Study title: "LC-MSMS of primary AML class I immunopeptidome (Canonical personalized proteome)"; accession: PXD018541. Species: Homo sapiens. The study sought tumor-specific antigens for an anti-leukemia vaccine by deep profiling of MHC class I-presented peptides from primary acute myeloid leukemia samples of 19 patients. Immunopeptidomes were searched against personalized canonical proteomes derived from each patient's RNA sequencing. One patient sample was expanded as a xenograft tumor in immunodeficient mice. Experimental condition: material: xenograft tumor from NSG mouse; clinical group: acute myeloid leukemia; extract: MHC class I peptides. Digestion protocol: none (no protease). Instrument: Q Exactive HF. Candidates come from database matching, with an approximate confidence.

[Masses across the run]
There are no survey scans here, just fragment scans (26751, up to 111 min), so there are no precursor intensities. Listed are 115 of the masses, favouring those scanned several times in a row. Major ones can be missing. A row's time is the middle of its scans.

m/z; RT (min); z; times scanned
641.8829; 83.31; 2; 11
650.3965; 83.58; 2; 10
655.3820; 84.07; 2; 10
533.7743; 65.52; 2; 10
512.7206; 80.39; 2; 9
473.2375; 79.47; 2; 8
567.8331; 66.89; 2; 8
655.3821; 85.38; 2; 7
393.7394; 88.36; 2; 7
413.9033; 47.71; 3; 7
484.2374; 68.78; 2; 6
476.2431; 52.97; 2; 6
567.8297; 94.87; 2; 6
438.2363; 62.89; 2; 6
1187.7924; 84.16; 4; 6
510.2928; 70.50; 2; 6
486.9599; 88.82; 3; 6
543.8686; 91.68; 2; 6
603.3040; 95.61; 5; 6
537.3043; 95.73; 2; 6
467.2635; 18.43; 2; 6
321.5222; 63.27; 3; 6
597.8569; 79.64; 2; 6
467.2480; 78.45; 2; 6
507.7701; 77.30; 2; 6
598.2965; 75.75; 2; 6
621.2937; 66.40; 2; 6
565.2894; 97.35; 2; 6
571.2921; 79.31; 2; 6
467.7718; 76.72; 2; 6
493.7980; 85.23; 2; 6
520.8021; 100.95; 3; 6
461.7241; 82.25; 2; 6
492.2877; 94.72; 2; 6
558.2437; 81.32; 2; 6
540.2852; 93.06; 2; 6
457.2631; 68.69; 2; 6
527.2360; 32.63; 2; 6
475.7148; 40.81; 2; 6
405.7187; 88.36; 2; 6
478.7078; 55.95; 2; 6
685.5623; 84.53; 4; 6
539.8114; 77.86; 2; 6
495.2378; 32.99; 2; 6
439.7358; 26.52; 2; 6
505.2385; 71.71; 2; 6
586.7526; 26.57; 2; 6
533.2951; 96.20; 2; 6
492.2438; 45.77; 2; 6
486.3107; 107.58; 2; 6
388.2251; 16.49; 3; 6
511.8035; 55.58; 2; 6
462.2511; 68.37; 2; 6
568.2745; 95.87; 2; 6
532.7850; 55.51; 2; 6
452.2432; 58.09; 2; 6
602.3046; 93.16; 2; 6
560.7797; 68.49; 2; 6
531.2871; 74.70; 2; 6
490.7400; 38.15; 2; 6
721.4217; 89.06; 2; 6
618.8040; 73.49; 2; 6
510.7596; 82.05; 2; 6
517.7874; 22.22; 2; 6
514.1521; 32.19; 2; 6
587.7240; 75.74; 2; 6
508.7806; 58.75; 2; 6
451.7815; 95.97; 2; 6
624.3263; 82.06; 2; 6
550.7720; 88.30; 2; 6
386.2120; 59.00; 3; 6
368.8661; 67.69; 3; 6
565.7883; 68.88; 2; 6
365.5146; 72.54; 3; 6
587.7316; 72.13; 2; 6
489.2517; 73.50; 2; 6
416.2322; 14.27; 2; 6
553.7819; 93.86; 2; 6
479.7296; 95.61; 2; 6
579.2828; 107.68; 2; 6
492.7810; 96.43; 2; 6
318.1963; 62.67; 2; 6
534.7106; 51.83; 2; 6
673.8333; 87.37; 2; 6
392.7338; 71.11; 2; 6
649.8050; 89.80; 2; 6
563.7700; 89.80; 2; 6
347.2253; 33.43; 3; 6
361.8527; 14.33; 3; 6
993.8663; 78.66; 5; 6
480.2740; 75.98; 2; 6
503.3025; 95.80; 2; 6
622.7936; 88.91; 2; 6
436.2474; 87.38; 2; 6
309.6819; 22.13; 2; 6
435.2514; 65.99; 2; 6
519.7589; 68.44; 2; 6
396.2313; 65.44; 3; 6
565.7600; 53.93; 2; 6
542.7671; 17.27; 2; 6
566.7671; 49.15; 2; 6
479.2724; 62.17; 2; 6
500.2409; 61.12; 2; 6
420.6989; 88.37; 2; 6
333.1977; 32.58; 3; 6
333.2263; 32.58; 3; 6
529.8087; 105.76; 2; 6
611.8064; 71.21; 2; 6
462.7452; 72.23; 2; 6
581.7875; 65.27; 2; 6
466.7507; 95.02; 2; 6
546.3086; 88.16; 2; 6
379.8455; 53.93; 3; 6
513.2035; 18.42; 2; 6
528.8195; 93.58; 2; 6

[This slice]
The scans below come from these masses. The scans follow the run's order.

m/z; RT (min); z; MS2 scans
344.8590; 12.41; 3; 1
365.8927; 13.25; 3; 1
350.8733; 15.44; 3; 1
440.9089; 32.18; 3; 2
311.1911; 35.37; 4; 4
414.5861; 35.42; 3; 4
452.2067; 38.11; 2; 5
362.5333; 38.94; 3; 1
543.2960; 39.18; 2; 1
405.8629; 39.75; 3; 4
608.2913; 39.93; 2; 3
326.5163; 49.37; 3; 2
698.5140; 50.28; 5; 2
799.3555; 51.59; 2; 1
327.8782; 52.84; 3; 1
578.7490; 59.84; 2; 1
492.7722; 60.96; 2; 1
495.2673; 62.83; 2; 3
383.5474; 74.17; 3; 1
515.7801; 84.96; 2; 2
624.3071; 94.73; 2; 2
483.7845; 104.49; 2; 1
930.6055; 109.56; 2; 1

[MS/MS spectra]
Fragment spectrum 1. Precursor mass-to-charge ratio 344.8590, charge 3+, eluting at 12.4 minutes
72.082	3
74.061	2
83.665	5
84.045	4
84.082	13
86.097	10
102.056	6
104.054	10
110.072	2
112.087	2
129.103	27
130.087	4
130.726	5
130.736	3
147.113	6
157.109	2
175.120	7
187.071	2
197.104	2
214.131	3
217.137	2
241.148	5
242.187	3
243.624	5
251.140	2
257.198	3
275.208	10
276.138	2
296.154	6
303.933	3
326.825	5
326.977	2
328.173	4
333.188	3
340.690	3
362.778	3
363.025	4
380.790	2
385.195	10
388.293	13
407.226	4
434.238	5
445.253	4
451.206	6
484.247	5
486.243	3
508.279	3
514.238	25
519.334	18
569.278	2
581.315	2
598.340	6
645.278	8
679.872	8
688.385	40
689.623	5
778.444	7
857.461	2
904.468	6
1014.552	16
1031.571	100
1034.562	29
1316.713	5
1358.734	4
Fragment assignments:
* 147.113 = y1 +K
* 74.061 = y1++
* 275.208 = y2 +K
* 388.293 = y3 +I
* 519.334 = y4 +M
* 214.131 = b2 +GR
* 328.173 = b3 +N
* 385.195 = b4 +G
* 514.238 = b5 +E
* 645.278 = b6 +M
* 129.103 = y1-H2O
* 130.087 = y1-NH3
* 257.198 = y2-H2O
* 197.104 = b2-NH3
* 486.243 = a5
* 84.045 = imm. E-H2O
* 84.082 = imm. K-NH3
* 86.097 = imm. L/I
* 102.056 = imm. E
* 104.054 = imm. M
* 112.087 = imm. R-NH3
Suggested sequence: GRNGEMIKK
Match confidence: 99%
Competing matches: none found

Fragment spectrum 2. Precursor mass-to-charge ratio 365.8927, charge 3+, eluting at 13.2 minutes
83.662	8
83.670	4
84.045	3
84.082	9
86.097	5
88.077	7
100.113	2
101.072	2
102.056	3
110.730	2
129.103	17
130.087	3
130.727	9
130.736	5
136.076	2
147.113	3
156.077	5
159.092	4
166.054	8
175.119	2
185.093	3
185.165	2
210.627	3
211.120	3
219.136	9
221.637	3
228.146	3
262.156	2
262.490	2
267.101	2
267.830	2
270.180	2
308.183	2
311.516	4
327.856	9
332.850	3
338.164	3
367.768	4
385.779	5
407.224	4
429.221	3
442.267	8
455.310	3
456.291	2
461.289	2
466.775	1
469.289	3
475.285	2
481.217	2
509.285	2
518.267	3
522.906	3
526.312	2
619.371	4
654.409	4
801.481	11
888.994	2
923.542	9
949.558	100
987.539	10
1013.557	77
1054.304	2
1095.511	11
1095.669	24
Fragment assignments:
* 147.113 = y1 +K
* 442.267 = y4 +PPT
* 221.637 = y4++
* 228.146 = b2 +AR
* 469.289 = b4 +LQ
* 526.312 = b5 +G
* 654.409 = b6 +K
* 949.558 = b9 +PPT
* 475.285 = b9++
* 129.103 = y1-H2O
* 130.087 = y1-NH3
* 211.120 = b2-NH3
* 509.285 = b5-NH3
* 466.775 = b9-NH3++
* 1095.669 = precursor
* 84.045 = imm. Q-NH3
* 84.082 = imm. K-NH3
* 86.097 = imm. L/I
* 101.072 = imm. Q
Suggested sequence: ARLQGKPPTK
Match confidence: 99%
Competing matches: none found

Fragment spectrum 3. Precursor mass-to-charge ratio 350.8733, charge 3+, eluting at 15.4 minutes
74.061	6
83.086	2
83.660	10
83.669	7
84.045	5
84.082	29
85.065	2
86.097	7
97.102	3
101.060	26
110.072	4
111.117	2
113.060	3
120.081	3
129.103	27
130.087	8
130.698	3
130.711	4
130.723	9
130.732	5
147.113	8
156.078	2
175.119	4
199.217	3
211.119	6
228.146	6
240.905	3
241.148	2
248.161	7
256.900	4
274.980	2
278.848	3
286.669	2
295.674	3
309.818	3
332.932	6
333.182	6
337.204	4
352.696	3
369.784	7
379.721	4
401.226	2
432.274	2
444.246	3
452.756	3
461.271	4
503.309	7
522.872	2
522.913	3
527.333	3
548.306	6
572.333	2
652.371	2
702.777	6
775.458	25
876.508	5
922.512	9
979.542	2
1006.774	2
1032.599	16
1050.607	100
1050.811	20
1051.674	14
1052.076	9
Fragment assignments:
* 147.113 = y1 +K
* 74.061 = y1++
* 248.161 = y2 +T
* 461.271 = y4 +NV
* 548.306 = y5 +S
* 228.146 = b2 +AR
* 503.309 = b4 +FK
* 295.674 = b5++ +S
* 352.696 = b6++ +N
* 452.756 = b8++ +VT
* 129.103 = y1-H2O
* 130.087 = y1-NH3
* 444.246 = y4-NH3
* 211.119 = b2-NH3
* 572.333 = b5-H2O
* 286.669 = b5-H2O++
* 1050.607 = precursor
* 84.082 = imm. K-NH3
* 120.081 = imm. F
Suggested sequence: ARFKSNVTK
Match confidence: 99%
Competing matches: none found

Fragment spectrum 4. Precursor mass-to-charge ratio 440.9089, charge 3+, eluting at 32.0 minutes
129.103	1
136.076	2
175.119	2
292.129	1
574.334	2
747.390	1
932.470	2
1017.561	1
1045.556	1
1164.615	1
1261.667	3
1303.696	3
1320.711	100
Fragment assignments:
* 175.119 = y1 +R
* 574.334 = y5
* 1164.615 = y10
* 747.390 = b6
* 932.470 = b8 +GQ
* 1045.556 = b9 +I
* 1017.561 = a9
* 1320.711 = precursor
Suggested sequence: RRAFSEGQITR
Match confidence: 90%
Competing matches: none found

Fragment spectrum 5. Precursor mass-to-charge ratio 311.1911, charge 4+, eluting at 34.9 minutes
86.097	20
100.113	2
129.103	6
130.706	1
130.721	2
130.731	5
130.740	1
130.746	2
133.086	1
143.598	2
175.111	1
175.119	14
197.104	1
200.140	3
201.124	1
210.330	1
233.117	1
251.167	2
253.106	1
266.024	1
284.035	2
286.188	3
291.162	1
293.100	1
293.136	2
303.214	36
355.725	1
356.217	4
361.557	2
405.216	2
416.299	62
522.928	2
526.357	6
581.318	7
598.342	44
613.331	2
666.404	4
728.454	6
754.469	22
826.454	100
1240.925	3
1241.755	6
Fragment assignments:
* 175.119 = y1 +R
* 303.214 = y2 +K
* 416.299 = y3 +L
* 598.342 = b5
* 356.217 = b6++ +I
* 826.454 = b7 +D
* 286.188 = y2-NH3
* 143.598 = y2-NH3++
* 200.140 = y3-NH3++
* 197.104 = b2-NH3
* 581.318 = b5-NH3
* 291.162 = b5-NH3++
* 405.216 = b7-NH3++
* 86.097 = imm. L/I
Suggested sequence: GRIRDIDLKR
Match confidence: 99%
Competing matches: none found

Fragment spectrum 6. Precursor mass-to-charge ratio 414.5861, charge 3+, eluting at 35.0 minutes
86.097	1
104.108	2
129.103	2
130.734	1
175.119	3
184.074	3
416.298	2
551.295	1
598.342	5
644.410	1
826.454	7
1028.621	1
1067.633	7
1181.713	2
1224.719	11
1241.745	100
Same neutral mass as scan 5, in a different charge state and at about the same time. Shared peaks include scan 5's b5, b7, y1 and y3.
Fragment assignments:
* 175.119 = y1 +R
* 416.298 = y3 +LK
* 644.410 = y5 +ID
* 1028.621 = y8 +IRD
* 598.342 = b5
* 826.454 = b7 +ID
* 1067.633 = b9 +LK
* 1241.745 = precursor
* 86.097 = imm. L/I
Suggested sequence: GRIRDIDLKR
Match confidence: 90%
Competing matches: none found

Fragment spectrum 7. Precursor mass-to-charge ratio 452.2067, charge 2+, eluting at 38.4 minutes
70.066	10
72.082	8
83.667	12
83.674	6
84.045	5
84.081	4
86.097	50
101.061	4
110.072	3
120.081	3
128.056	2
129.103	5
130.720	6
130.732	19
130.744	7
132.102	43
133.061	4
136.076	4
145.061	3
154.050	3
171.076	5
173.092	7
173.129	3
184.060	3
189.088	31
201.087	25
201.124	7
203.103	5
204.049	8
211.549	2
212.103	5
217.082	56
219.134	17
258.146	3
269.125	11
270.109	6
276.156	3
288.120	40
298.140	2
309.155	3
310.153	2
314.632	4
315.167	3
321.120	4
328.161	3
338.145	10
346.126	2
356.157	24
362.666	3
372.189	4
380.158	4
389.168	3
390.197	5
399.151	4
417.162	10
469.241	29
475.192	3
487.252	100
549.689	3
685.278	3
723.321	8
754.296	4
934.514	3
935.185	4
Fragment assignments:
* 132.102 = y1 +L
* 219.134 = y2 +S
* 276.156 = y3 +G
* 390.197 = y5 +GG
* 487.252 = y6 +P
* 217.082 = b2 +SE
* 288.120 = b3 +A
* 417.162 = b4 +E
* 685.278 = b8
* 201.124 = y2-H2O
* 258.146 = y3-H2O
* 315.167 = y4-H2O
* 372.189 = y5-H2O
* 469.241 = y6-H2O
* 270.109 = b3-H2O
* 399.151 = b4-H2O
* 754.296 = b9-H2O
* 189.088 = a2
* 389.168 = a4
* 145.061 = int. GS
* 173.092 = int. EA-CO
* 201.087 = int. EA
* 212.103 = int. PGG
* 269.125 = int. PGGG
* 298.140 = int. AEP
* 356.157 = int. PGGGS
* 70.066 = imm. P
* 84.045 = imm. E-H2O
* 86.097 = imm. L/I
Suggested sequence: SEAEPGGGSL
Match confidence: 99%
Competing matches: none found

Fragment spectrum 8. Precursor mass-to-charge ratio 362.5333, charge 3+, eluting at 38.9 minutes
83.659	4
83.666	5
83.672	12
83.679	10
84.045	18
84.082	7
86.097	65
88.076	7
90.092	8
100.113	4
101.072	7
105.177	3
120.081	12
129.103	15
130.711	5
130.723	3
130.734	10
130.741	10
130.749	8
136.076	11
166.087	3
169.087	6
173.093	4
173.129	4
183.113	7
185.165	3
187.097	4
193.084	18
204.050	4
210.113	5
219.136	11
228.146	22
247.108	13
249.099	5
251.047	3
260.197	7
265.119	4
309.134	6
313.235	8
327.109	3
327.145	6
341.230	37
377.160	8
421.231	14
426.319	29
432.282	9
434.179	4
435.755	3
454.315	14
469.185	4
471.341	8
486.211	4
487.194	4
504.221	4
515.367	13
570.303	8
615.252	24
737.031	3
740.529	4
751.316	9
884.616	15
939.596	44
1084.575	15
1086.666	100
Fragment assignments:
* 504.221 = y4
* 228.146 = b2 +AR
* 341.230 = b3 +I
* 454.315 = b4 +L
* 486.211 = y4-H2O
* 487.194 = y4-NH3
* 615.252 = y5-NH3
* 313.235 = a3
* 426.319 = a4
* 84.045 = imm. Q-NH3
* 86.097 = imm. L/I
* 101.072 = imm. Q
* 136.076 = imm. Y
Suggested sequence: ARILQQHGY
Match confidence: 98%
Competing matches: none found

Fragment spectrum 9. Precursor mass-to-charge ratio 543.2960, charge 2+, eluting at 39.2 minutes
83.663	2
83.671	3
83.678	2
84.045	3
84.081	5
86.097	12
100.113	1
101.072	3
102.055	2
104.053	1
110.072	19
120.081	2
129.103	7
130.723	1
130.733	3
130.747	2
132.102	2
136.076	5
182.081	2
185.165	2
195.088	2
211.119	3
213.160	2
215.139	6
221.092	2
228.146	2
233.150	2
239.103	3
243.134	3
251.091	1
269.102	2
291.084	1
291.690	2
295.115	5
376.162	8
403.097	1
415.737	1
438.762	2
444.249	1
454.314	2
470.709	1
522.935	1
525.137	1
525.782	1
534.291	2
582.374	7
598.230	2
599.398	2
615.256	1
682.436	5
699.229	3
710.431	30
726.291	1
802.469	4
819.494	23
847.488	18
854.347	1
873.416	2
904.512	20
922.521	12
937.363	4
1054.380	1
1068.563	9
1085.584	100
Fragment assignments:
* 182.081 = y1 +Y
* 239.103 = y2 +G
* 376.162 = y3 +H
* 228.146 = b2 +AR
* 454.314 = b4 +IL
* 582.374 = b5 +Q
* 291.690 = b5++
* 710.431 = b6 +Q
* 847.488 = b7 +H
* 904.512 = b8 +G
* 221.092 = y2-H2O
* 615.256 = y5-NH3
* 211.119 = b2-NH3
* 415.737 = b7-NH3++
* 444.249 = b8-NH3++
* 682.436 = a6
* 819.494 = a7
* 534.291 = precursor-H2O++
* 1085.584 = precursor
* 84.045 = imm. Q-NH3
* 86.097 = imm. L/I
* 101.072 = imm. Q
* 110.072 = imm. H
* 136.076 = imm. Y
Suggested sequence: ARILQQHGY
Match confidence: 99%
Competing matches: none found

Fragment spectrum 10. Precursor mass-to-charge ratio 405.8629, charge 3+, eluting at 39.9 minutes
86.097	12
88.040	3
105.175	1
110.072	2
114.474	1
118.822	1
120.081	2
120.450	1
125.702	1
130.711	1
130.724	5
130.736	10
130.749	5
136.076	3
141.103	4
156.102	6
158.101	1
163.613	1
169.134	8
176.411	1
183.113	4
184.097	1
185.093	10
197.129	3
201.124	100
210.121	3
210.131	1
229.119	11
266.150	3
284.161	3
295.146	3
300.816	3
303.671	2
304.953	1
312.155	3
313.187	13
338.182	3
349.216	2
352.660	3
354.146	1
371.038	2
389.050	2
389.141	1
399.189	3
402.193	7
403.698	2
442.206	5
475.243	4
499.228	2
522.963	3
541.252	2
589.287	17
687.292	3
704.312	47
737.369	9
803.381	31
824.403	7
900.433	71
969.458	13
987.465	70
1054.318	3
Fragment assignments:
* 338.182 = y2 +RY
* 475.243 = y3 +H
* 589.287 = y4 +N
* 295.146 = y4++
* 704.312 = y5 +D
* 352.660 = y5++
* 803.381 = y6 +V
* 402.193 = y6++
* 900.433 = y7 +P
* 300.816 = y7+++
* 987.465 = y8 +S
* 229.119 = b2 +DI
* 442.206 = y7-NH3++
* 969.458 = y8-H2O
* 88.040 = a1
* 201.124 = a2
* 169.134 = int. PV-CO
* 185.093 = int. SP
* 197.129 = int. PV
* 266.150 = int. SPV-H2O
* 284.161 = int. SPV
* 312.155 = int. PVD
* 399.189 = int. SPVD
* 86.097 = imm. L/I
* 110.072 = imm. H
* 136.076 = imm. Y
Suggested sequence: DISPVDNHRY
Match confidence: 99%
Competing matches: none found

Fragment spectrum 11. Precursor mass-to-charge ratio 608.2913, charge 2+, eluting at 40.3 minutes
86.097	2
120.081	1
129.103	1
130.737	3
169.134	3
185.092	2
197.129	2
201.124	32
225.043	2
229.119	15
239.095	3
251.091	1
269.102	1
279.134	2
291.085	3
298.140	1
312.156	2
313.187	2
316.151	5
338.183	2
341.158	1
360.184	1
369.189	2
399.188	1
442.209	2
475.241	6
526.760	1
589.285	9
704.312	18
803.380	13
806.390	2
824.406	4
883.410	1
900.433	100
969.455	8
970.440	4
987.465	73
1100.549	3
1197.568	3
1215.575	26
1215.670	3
The same neutral mass as scan 10, at another charge and at about the same time. Shared peaks include scan 10's b2, y2, y3, y4, y5, y6, y7 and y8.
Fragment assignments:
* 338.183 = y2 +RY
* 475.241 = y3 +H
* 589.285 = y4 +N
* 704.312 = y5 +D
* 803.380 = y6 +V
* 900.433 = y7 +P
* 987.465 = y8 +S
* 1100.549 = y9 +I
* 229.119 = b2 +DI
* 316.151 = b3 +S
* 883.410 = y7-NH3
* 442.209 = y7-NH3++
* 969.455 = y8-H2O
* 970.440 = y8-NH3
* 298.140 = b3-H2O
* 201.124 = a2
* 1215.575 = precursor
* 169.134 = int. PV-CO
* 185.092 = int. SP
* 197.129 = int. PV
* 312.156 = int. PVD
* 399.188 = int. SPVD
* 86.097 = imm. L/I
Suggested sequence: DISPVDNHRY
Match confidence: 99%
Competing matches: none found

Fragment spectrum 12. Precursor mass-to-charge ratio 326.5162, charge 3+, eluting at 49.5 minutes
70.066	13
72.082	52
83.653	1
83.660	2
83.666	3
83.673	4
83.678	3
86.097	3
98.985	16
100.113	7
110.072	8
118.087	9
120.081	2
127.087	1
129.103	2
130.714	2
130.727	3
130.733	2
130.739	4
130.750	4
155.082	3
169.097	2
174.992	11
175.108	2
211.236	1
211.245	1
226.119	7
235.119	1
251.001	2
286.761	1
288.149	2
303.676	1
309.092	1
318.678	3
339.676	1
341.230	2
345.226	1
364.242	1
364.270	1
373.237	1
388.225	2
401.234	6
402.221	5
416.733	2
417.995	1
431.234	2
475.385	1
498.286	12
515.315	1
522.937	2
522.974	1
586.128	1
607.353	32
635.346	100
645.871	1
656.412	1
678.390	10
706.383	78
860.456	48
Fragment assignments:
* 118.087 = y1 +V
* 175.108 = y2 +G
* 288.149 = b2 +RM
* 401.234 = b3 +L
* 498.286 = b4 +P
* 635.346 = b5 +H
* 706.383 = b6 +A
* 402.221 = b7++ +P
* 860.456 = b8 +G
* 373.237 = a3
* 607.353 = a5
* 678.390 = a6
* 127.087 = int. PG-CO
* 155.082 = int. PG
* 169.097 = int. AP
* 226.119 = int. APG
* 235.119 = int. PH
* 70.066 = imm. P
* 72.082 = imm. V
* 86.097 = imm. L/I
* 110.072 = imm. H
Suggested sequence: RMLPHAPGV
Match confidence: 99%
Competing matches: none found

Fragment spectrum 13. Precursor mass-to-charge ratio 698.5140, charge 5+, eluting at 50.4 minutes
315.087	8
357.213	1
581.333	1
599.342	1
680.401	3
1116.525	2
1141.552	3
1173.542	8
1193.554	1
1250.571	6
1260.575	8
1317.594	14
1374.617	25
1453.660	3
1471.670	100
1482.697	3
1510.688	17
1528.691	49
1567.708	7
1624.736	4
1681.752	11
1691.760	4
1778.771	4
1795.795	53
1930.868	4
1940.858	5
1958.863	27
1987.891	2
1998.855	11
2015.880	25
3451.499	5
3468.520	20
Fragment assignments: -
Suggested sequence: no confident match

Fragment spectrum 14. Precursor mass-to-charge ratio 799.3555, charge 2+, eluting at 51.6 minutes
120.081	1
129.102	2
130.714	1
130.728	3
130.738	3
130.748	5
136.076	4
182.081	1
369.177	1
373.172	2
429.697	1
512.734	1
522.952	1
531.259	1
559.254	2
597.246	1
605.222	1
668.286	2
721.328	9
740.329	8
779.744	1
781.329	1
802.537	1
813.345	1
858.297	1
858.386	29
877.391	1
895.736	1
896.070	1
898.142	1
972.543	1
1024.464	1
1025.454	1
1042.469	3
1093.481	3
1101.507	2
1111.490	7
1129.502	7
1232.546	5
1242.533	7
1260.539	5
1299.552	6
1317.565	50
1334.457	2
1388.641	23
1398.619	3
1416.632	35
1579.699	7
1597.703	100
Fragment assignments:
* 182.081 = y1 +Y
* 740.329 = y7
* 877.391 = y8 +H
* 721.328 = b6
* 858.386 = b7 +H
* 429.697 = b7++
* 1042.469 = b9 +PS
* 1129.502 = b10 +S
* 1260.539 = b11 +M
* 1317.565 = b12 +G
* 1416.632 = b13 +V
* 1024.464 = b9-H2O
* 1025.454 = b9-NH3
* 512.734 = b9-H2O++
* 1111.490 = b10-H2O
* 1242.533 = b11-H2O
* 1299.552 = b12-H2O
* 1398.619 = b13-H2O
* 1101.507 = a10
* 1232.546 = a11
* 1388.641 = a13
* 1597.703 = precursor
* 559.254 = int. PSSMGV
* 120.081 = imm. F
* 136.076 = imm. Y
Suggested sequence: SSFRQDHPSSMGVY
Match confidence: 99%
Competing matches: none found

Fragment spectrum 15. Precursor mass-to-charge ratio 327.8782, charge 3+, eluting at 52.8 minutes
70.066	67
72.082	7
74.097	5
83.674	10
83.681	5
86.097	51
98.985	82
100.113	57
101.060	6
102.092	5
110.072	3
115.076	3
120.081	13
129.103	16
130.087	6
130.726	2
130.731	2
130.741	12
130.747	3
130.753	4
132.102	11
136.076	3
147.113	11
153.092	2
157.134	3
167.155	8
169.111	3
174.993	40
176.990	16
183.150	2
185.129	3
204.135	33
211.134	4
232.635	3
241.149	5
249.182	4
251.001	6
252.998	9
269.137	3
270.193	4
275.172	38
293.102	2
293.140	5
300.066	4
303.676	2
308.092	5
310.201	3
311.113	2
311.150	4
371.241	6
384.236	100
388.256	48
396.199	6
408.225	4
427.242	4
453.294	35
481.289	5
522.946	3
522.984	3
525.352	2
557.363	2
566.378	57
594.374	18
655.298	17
Fragment assignments:
* 147.113 = y1 +K
* 204.135 = y2 +G
* 275.172 = y3 +A
* 388.256 = y4 +I
* 270.193 = b2 +LR
* 384.236 = b3 +N
* 481.289 = b4 +P
* 241.149 = b4++
* 594.374 = b5 +L
* 129.103 = y1-H2O
* 130.087 = y1-NH3
* 232.635 = b4-NH3++
* 453.294 = a4
* 566.378 = a5
* 157.134 = int. IA-CO
* 185.129 = int. IA
* 70.066 = imm. P
* 86.097 = imm. L/I
Suggested sequence: LRNPLIAGK
Match confidence: 99%
Competing matches: none found

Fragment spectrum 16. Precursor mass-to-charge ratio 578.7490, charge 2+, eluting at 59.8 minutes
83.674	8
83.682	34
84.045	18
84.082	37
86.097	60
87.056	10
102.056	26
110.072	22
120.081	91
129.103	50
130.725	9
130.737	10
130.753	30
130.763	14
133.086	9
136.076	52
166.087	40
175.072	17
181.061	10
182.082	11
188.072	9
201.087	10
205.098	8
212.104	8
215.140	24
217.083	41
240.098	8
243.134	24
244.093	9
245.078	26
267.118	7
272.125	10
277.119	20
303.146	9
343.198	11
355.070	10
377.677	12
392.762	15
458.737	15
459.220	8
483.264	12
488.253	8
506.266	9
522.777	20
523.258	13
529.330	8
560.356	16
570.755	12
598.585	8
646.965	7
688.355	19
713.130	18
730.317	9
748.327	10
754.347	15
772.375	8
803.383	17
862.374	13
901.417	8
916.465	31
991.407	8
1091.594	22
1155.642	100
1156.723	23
Fragment assignments:
* 166.087 = y1 +F
* 245.078 = b2 +DE
* 748.327 = b6
* 862.374 = b7 +N
* 991.407 = b8 +E
* 277.119 = y2-H2O
* 730.317 = b6-H2O
* 217.083 = a2
* 84.045 = imm. E-H2O
* 84.082 = imm. K-NH3
* 87.056 = imm. N
* 102.056 = imm. E
* 120.081 = imm. F
Suggested sequence: DENNKFNEF
Match confidence: 98%
Competing matches: none found

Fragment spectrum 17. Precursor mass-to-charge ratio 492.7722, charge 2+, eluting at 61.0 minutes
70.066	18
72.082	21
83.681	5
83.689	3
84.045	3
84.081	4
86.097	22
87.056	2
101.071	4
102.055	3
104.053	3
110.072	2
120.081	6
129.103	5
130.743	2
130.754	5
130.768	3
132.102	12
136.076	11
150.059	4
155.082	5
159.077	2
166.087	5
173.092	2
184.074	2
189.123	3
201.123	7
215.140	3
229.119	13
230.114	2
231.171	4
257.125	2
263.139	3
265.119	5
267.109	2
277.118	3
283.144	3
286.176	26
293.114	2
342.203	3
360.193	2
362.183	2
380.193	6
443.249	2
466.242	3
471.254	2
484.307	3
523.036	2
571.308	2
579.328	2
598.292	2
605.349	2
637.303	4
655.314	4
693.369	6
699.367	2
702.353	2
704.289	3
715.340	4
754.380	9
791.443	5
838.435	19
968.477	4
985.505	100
Fragment assignments:
* 132.102 = y1 +L
* 189.123 = y2 +G
* 286.176 = y3 +P
* 229.119 = b2 +VE
* 342.203 = b3 +I
* 443.249 = b4 +T
* 571.308 = b5 +Q
* 699.367 = b6 +Q
* 201.123 = a2
* 471.254 = int. ITQQ
* 70.066 = imm. P
* 72.082 = imm. V
* 84.045 = imm. E-H2O
* 86.097 = imm. L/I
* 101.071 = imm. Q
* 102.055 = imm. E
Suggested sequence: VEITQQPGL
Match confidence: 99%
Competing matches: none found

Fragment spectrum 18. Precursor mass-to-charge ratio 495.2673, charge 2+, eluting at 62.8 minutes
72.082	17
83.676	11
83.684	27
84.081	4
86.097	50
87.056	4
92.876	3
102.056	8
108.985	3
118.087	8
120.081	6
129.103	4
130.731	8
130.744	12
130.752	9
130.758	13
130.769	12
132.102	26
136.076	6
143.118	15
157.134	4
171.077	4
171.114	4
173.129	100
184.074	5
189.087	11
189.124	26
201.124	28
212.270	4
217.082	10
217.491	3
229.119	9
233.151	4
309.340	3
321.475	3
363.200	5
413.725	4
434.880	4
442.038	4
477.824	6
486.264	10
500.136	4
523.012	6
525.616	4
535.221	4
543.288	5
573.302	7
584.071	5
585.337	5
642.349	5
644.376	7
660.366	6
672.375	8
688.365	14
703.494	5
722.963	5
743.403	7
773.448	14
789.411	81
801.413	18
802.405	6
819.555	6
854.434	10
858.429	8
Fragment assignments:
* 132.102 = y1 +L
* 189.124 = y2 +G
* 660.366 = y6
* 773.448 = y7 +L
* 217.082 = b2 +SE
* 486.264 = b4 +LR
* 573.302 = b5 +S
* 672.375 = b6 +V
* 801.413 = b7 +E
* 858.429 = b8 +G
* 171.114 = y2-H2O
* 642.349 = y6-H2O
* 189.087 = a2
* 644.376 = a6
* 72.082 = imm. V
* 86.097 = imm. L/I
* 102.056 = imm. E
Suggested sequence: SELRSVEGL
Match confidence: 99%
Competing matches: none found

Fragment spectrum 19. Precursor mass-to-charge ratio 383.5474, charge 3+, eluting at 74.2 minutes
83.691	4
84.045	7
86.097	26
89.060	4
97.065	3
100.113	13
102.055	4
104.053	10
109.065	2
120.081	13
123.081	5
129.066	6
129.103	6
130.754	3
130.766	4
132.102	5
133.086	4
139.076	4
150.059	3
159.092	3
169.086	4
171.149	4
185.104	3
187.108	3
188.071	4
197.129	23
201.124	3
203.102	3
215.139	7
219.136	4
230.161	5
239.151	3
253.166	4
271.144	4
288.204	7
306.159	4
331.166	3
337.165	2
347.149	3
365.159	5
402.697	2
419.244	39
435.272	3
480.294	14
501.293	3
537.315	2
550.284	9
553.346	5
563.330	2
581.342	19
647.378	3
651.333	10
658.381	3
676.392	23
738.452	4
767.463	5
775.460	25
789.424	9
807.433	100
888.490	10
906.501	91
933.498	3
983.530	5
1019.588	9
Fragment assignments:
* 150.059 = y1 +M
* 306.159 = y2 +R
* 419.244 = y3 +L
* 550.284 = y4 +M
* 651.333 = y5 +T
* 807.433 = y6 +R
* 906.501 = y7 +V
* 1019.588 = y8 +I
* 789.424 = y6-H2O
* 888.490 = y7-H2O
* 501.293 = y8-H2O++
* 480.294 = b4-H2O
* 581.342 = b5-H2O
* 102.055 = a1
* 215.139 = a2
* 84.045 = imm. E-H2O
* 86.097 = imm. L/I
* 104.053 = imm. M
Suggested sequence: EIVRTMLRM
Match confidence: 99%
Competing matches: none found

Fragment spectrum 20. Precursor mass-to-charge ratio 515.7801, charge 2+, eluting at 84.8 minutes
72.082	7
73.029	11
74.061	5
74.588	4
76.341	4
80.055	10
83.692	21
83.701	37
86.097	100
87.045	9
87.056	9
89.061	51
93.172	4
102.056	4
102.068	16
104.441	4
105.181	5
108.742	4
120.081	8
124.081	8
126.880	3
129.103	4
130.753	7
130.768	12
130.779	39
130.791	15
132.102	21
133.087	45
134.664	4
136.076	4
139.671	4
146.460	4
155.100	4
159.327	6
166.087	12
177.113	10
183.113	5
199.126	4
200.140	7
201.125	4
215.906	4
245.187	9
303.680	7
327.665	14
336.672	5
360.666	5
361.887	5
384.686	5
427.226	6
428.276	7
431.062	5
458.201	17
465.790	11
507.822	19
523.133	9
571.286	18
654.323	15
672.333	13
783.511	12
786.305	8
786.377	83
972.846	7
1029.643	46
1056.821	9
Fragment assignments:
* 132.102 = y1 +L
* 245.187 = y2 +L
* 458.201 = b4
* 571.286 = b5 +L
* 672.333 = b6 +T
* 336.672 = b6++
* 786.377 = b7 +N
* 654.323 = b6-H2O
* 327.665 = b6-H2O++
* 384.686 = b7-H2O++
* 74.061 = imm. T
* 86.097 = imm. L/I
* 87.056 = imm. N
* 102.056 = imm. E
Suggested sequence: REGDLTNLL
Match confidence: 99%
Competing matches: none found

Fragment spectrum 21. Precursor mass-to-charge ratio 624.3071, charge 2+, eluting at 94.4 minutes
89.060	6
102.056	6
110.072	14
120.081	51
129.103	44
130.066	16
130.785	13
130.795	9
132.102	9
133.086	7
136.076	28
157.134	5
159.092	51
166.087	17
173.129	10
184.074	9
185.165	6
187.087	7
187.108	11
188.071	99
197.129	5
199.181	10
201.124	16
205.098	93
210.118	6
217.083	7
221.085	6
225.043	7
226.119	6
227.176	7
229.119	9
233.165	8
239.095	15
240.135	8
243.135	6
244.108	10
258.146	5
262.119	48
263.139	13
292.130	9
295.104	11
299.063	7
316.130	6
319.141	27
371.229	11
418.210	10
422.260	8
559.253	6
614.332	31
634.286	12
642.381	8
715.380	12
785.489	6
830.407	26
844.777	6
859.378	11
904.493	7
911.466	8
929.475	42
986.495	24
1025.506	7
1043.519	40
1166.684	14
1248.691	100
Fragment assignments:
* 205.098 = y1 +W
* 262.119 = y2 +G
* 319.141 = y3 +G
* 418.210 = y4 +V
* 634.286 = y6 +TD
* 258.146 = b2 +KE
* 371.229 = b3 +I
* 614.332 = b5 +GW
* 715.380 = b6 +T
* 830.407 = b7 +D
* 929.475 = b8 +V
* 986.495 = b9 +G
* 1043.519 = b10 +G
* 187.087 = y1-H2O
* 244.108 = y2-H2O
* 859.378 = y8-H2O
* 240.135 = b2-H2O
* 911.466 = b8-H2O
* 1025.506 = b10-H2O
* 217.083 = int. TD
* 243.135 = int. EI
* 102.056 = imm. E
* 159.092 = imm. W
Suggested sequence: KEIGWTDVGGW
Match confidence: 99%
Competing matches: none found

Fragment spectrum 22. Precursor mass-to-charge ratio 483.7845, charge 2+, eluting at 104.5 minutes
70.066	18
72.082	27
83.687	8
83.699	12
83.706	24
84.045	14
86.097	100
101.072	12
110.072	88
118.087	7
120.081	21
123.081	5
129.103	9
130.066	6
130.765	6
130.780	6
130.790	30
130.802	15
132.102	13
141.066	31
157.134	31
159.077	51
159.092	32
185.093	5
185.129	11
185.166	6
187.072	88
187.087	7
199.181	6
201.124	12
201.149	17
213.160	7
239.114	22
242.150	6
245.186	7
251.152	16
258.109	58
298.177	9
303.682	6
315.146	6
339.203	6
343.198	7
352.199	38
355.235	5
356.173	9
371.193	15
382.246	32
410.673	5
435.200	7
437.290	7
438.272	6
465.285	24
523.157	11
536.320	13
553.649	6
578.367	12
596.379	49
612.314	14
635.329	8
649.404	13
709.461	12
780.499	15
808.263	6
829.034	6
Fragment assignments:
* 132.102 = y1 +L
* 245.186 = y2 +L
* 382.246 = y3 +H
* 242.150 = y4++ +T
* 596.379 = y5 +L
* 709.461 = y6 +L
* 355.235 = y6++
* 780.499 = y7 +A
* 187.072 = b2 +GE
* 258.109 = b3 +A
* 371.193 = b4 +L
* 465.285 = y4-H2O
* 578.367 = y5-H2O
* 159.077 = a2
* 343.198 = a4
* 157.134 = int. AL-CO
* 185.129 = int. AL
* 239.114 = int. TH
* 251.152 = int. HL
* 352.199 = int. LTH
* 84.045 = imm. E-H2O
* 86.097 = imm. L/I
* 110.072 = imm. H
Suggested sequence: GEALLTHLL
Match confidence: 99%
Competing matches: none found

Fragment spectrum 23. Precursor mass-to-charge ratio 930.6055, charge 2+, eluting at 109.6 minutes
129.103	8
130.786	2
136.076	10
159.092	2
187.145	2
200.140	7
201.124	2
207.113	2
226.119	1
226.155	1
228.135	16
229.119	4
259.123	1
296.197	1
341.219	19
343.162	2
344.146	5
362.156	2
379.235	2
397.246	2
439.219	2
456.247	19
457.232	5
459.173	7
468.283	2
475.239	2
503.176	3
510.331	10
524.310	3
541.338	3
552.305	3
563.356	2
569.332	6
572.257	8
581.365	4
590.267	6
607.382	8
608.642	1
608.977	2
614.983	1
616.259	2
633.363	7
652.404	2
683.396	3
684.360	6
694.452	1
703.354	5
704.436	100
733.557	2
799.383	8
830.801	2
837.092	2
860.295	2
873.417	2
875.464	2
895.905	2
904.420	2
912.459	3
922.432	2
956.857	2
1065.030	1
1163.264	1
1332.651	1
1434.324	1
Fragment assignments: -
Suggested sequence: not identified

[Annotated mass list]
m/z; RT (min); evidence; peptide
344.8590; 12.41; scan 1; GRNGEMIKK
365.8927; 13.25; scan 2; ARLQGKPPTK
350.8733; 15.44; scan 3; ARFKSNVTK
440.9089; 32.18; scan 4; RRAFSEGQITR
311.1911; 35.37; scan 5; GRIRDIDLKR
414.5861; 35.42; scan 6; GRIRDIDLKR
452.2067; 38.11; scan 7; SEAEPGGGSL
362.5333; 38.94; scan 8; ARILQQHGY
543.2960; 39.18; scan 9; ARILQQHGY
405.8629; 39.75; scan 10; DISPVDNHRY
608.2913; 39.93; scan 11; DISPVDNHRY
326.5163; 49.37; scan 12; RMLPHAPGV
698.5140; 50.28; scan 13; not assigned
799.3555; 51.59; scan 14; SSFRQDHPSSMGVY
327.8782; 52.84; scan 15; LRNPLIAGK
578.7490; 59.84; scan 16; DENNKFNEF
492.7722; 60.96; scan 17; VEITQQPGL
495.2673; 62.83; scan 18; SELRSVEGL
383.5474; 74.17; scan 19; EIVRTMLRM
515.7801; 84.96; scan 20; REGDLTNLL
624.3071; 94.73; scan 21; KEIGWTDVGGW
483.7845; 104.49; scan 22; GEALLTHLL
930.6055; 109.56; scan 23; not assigned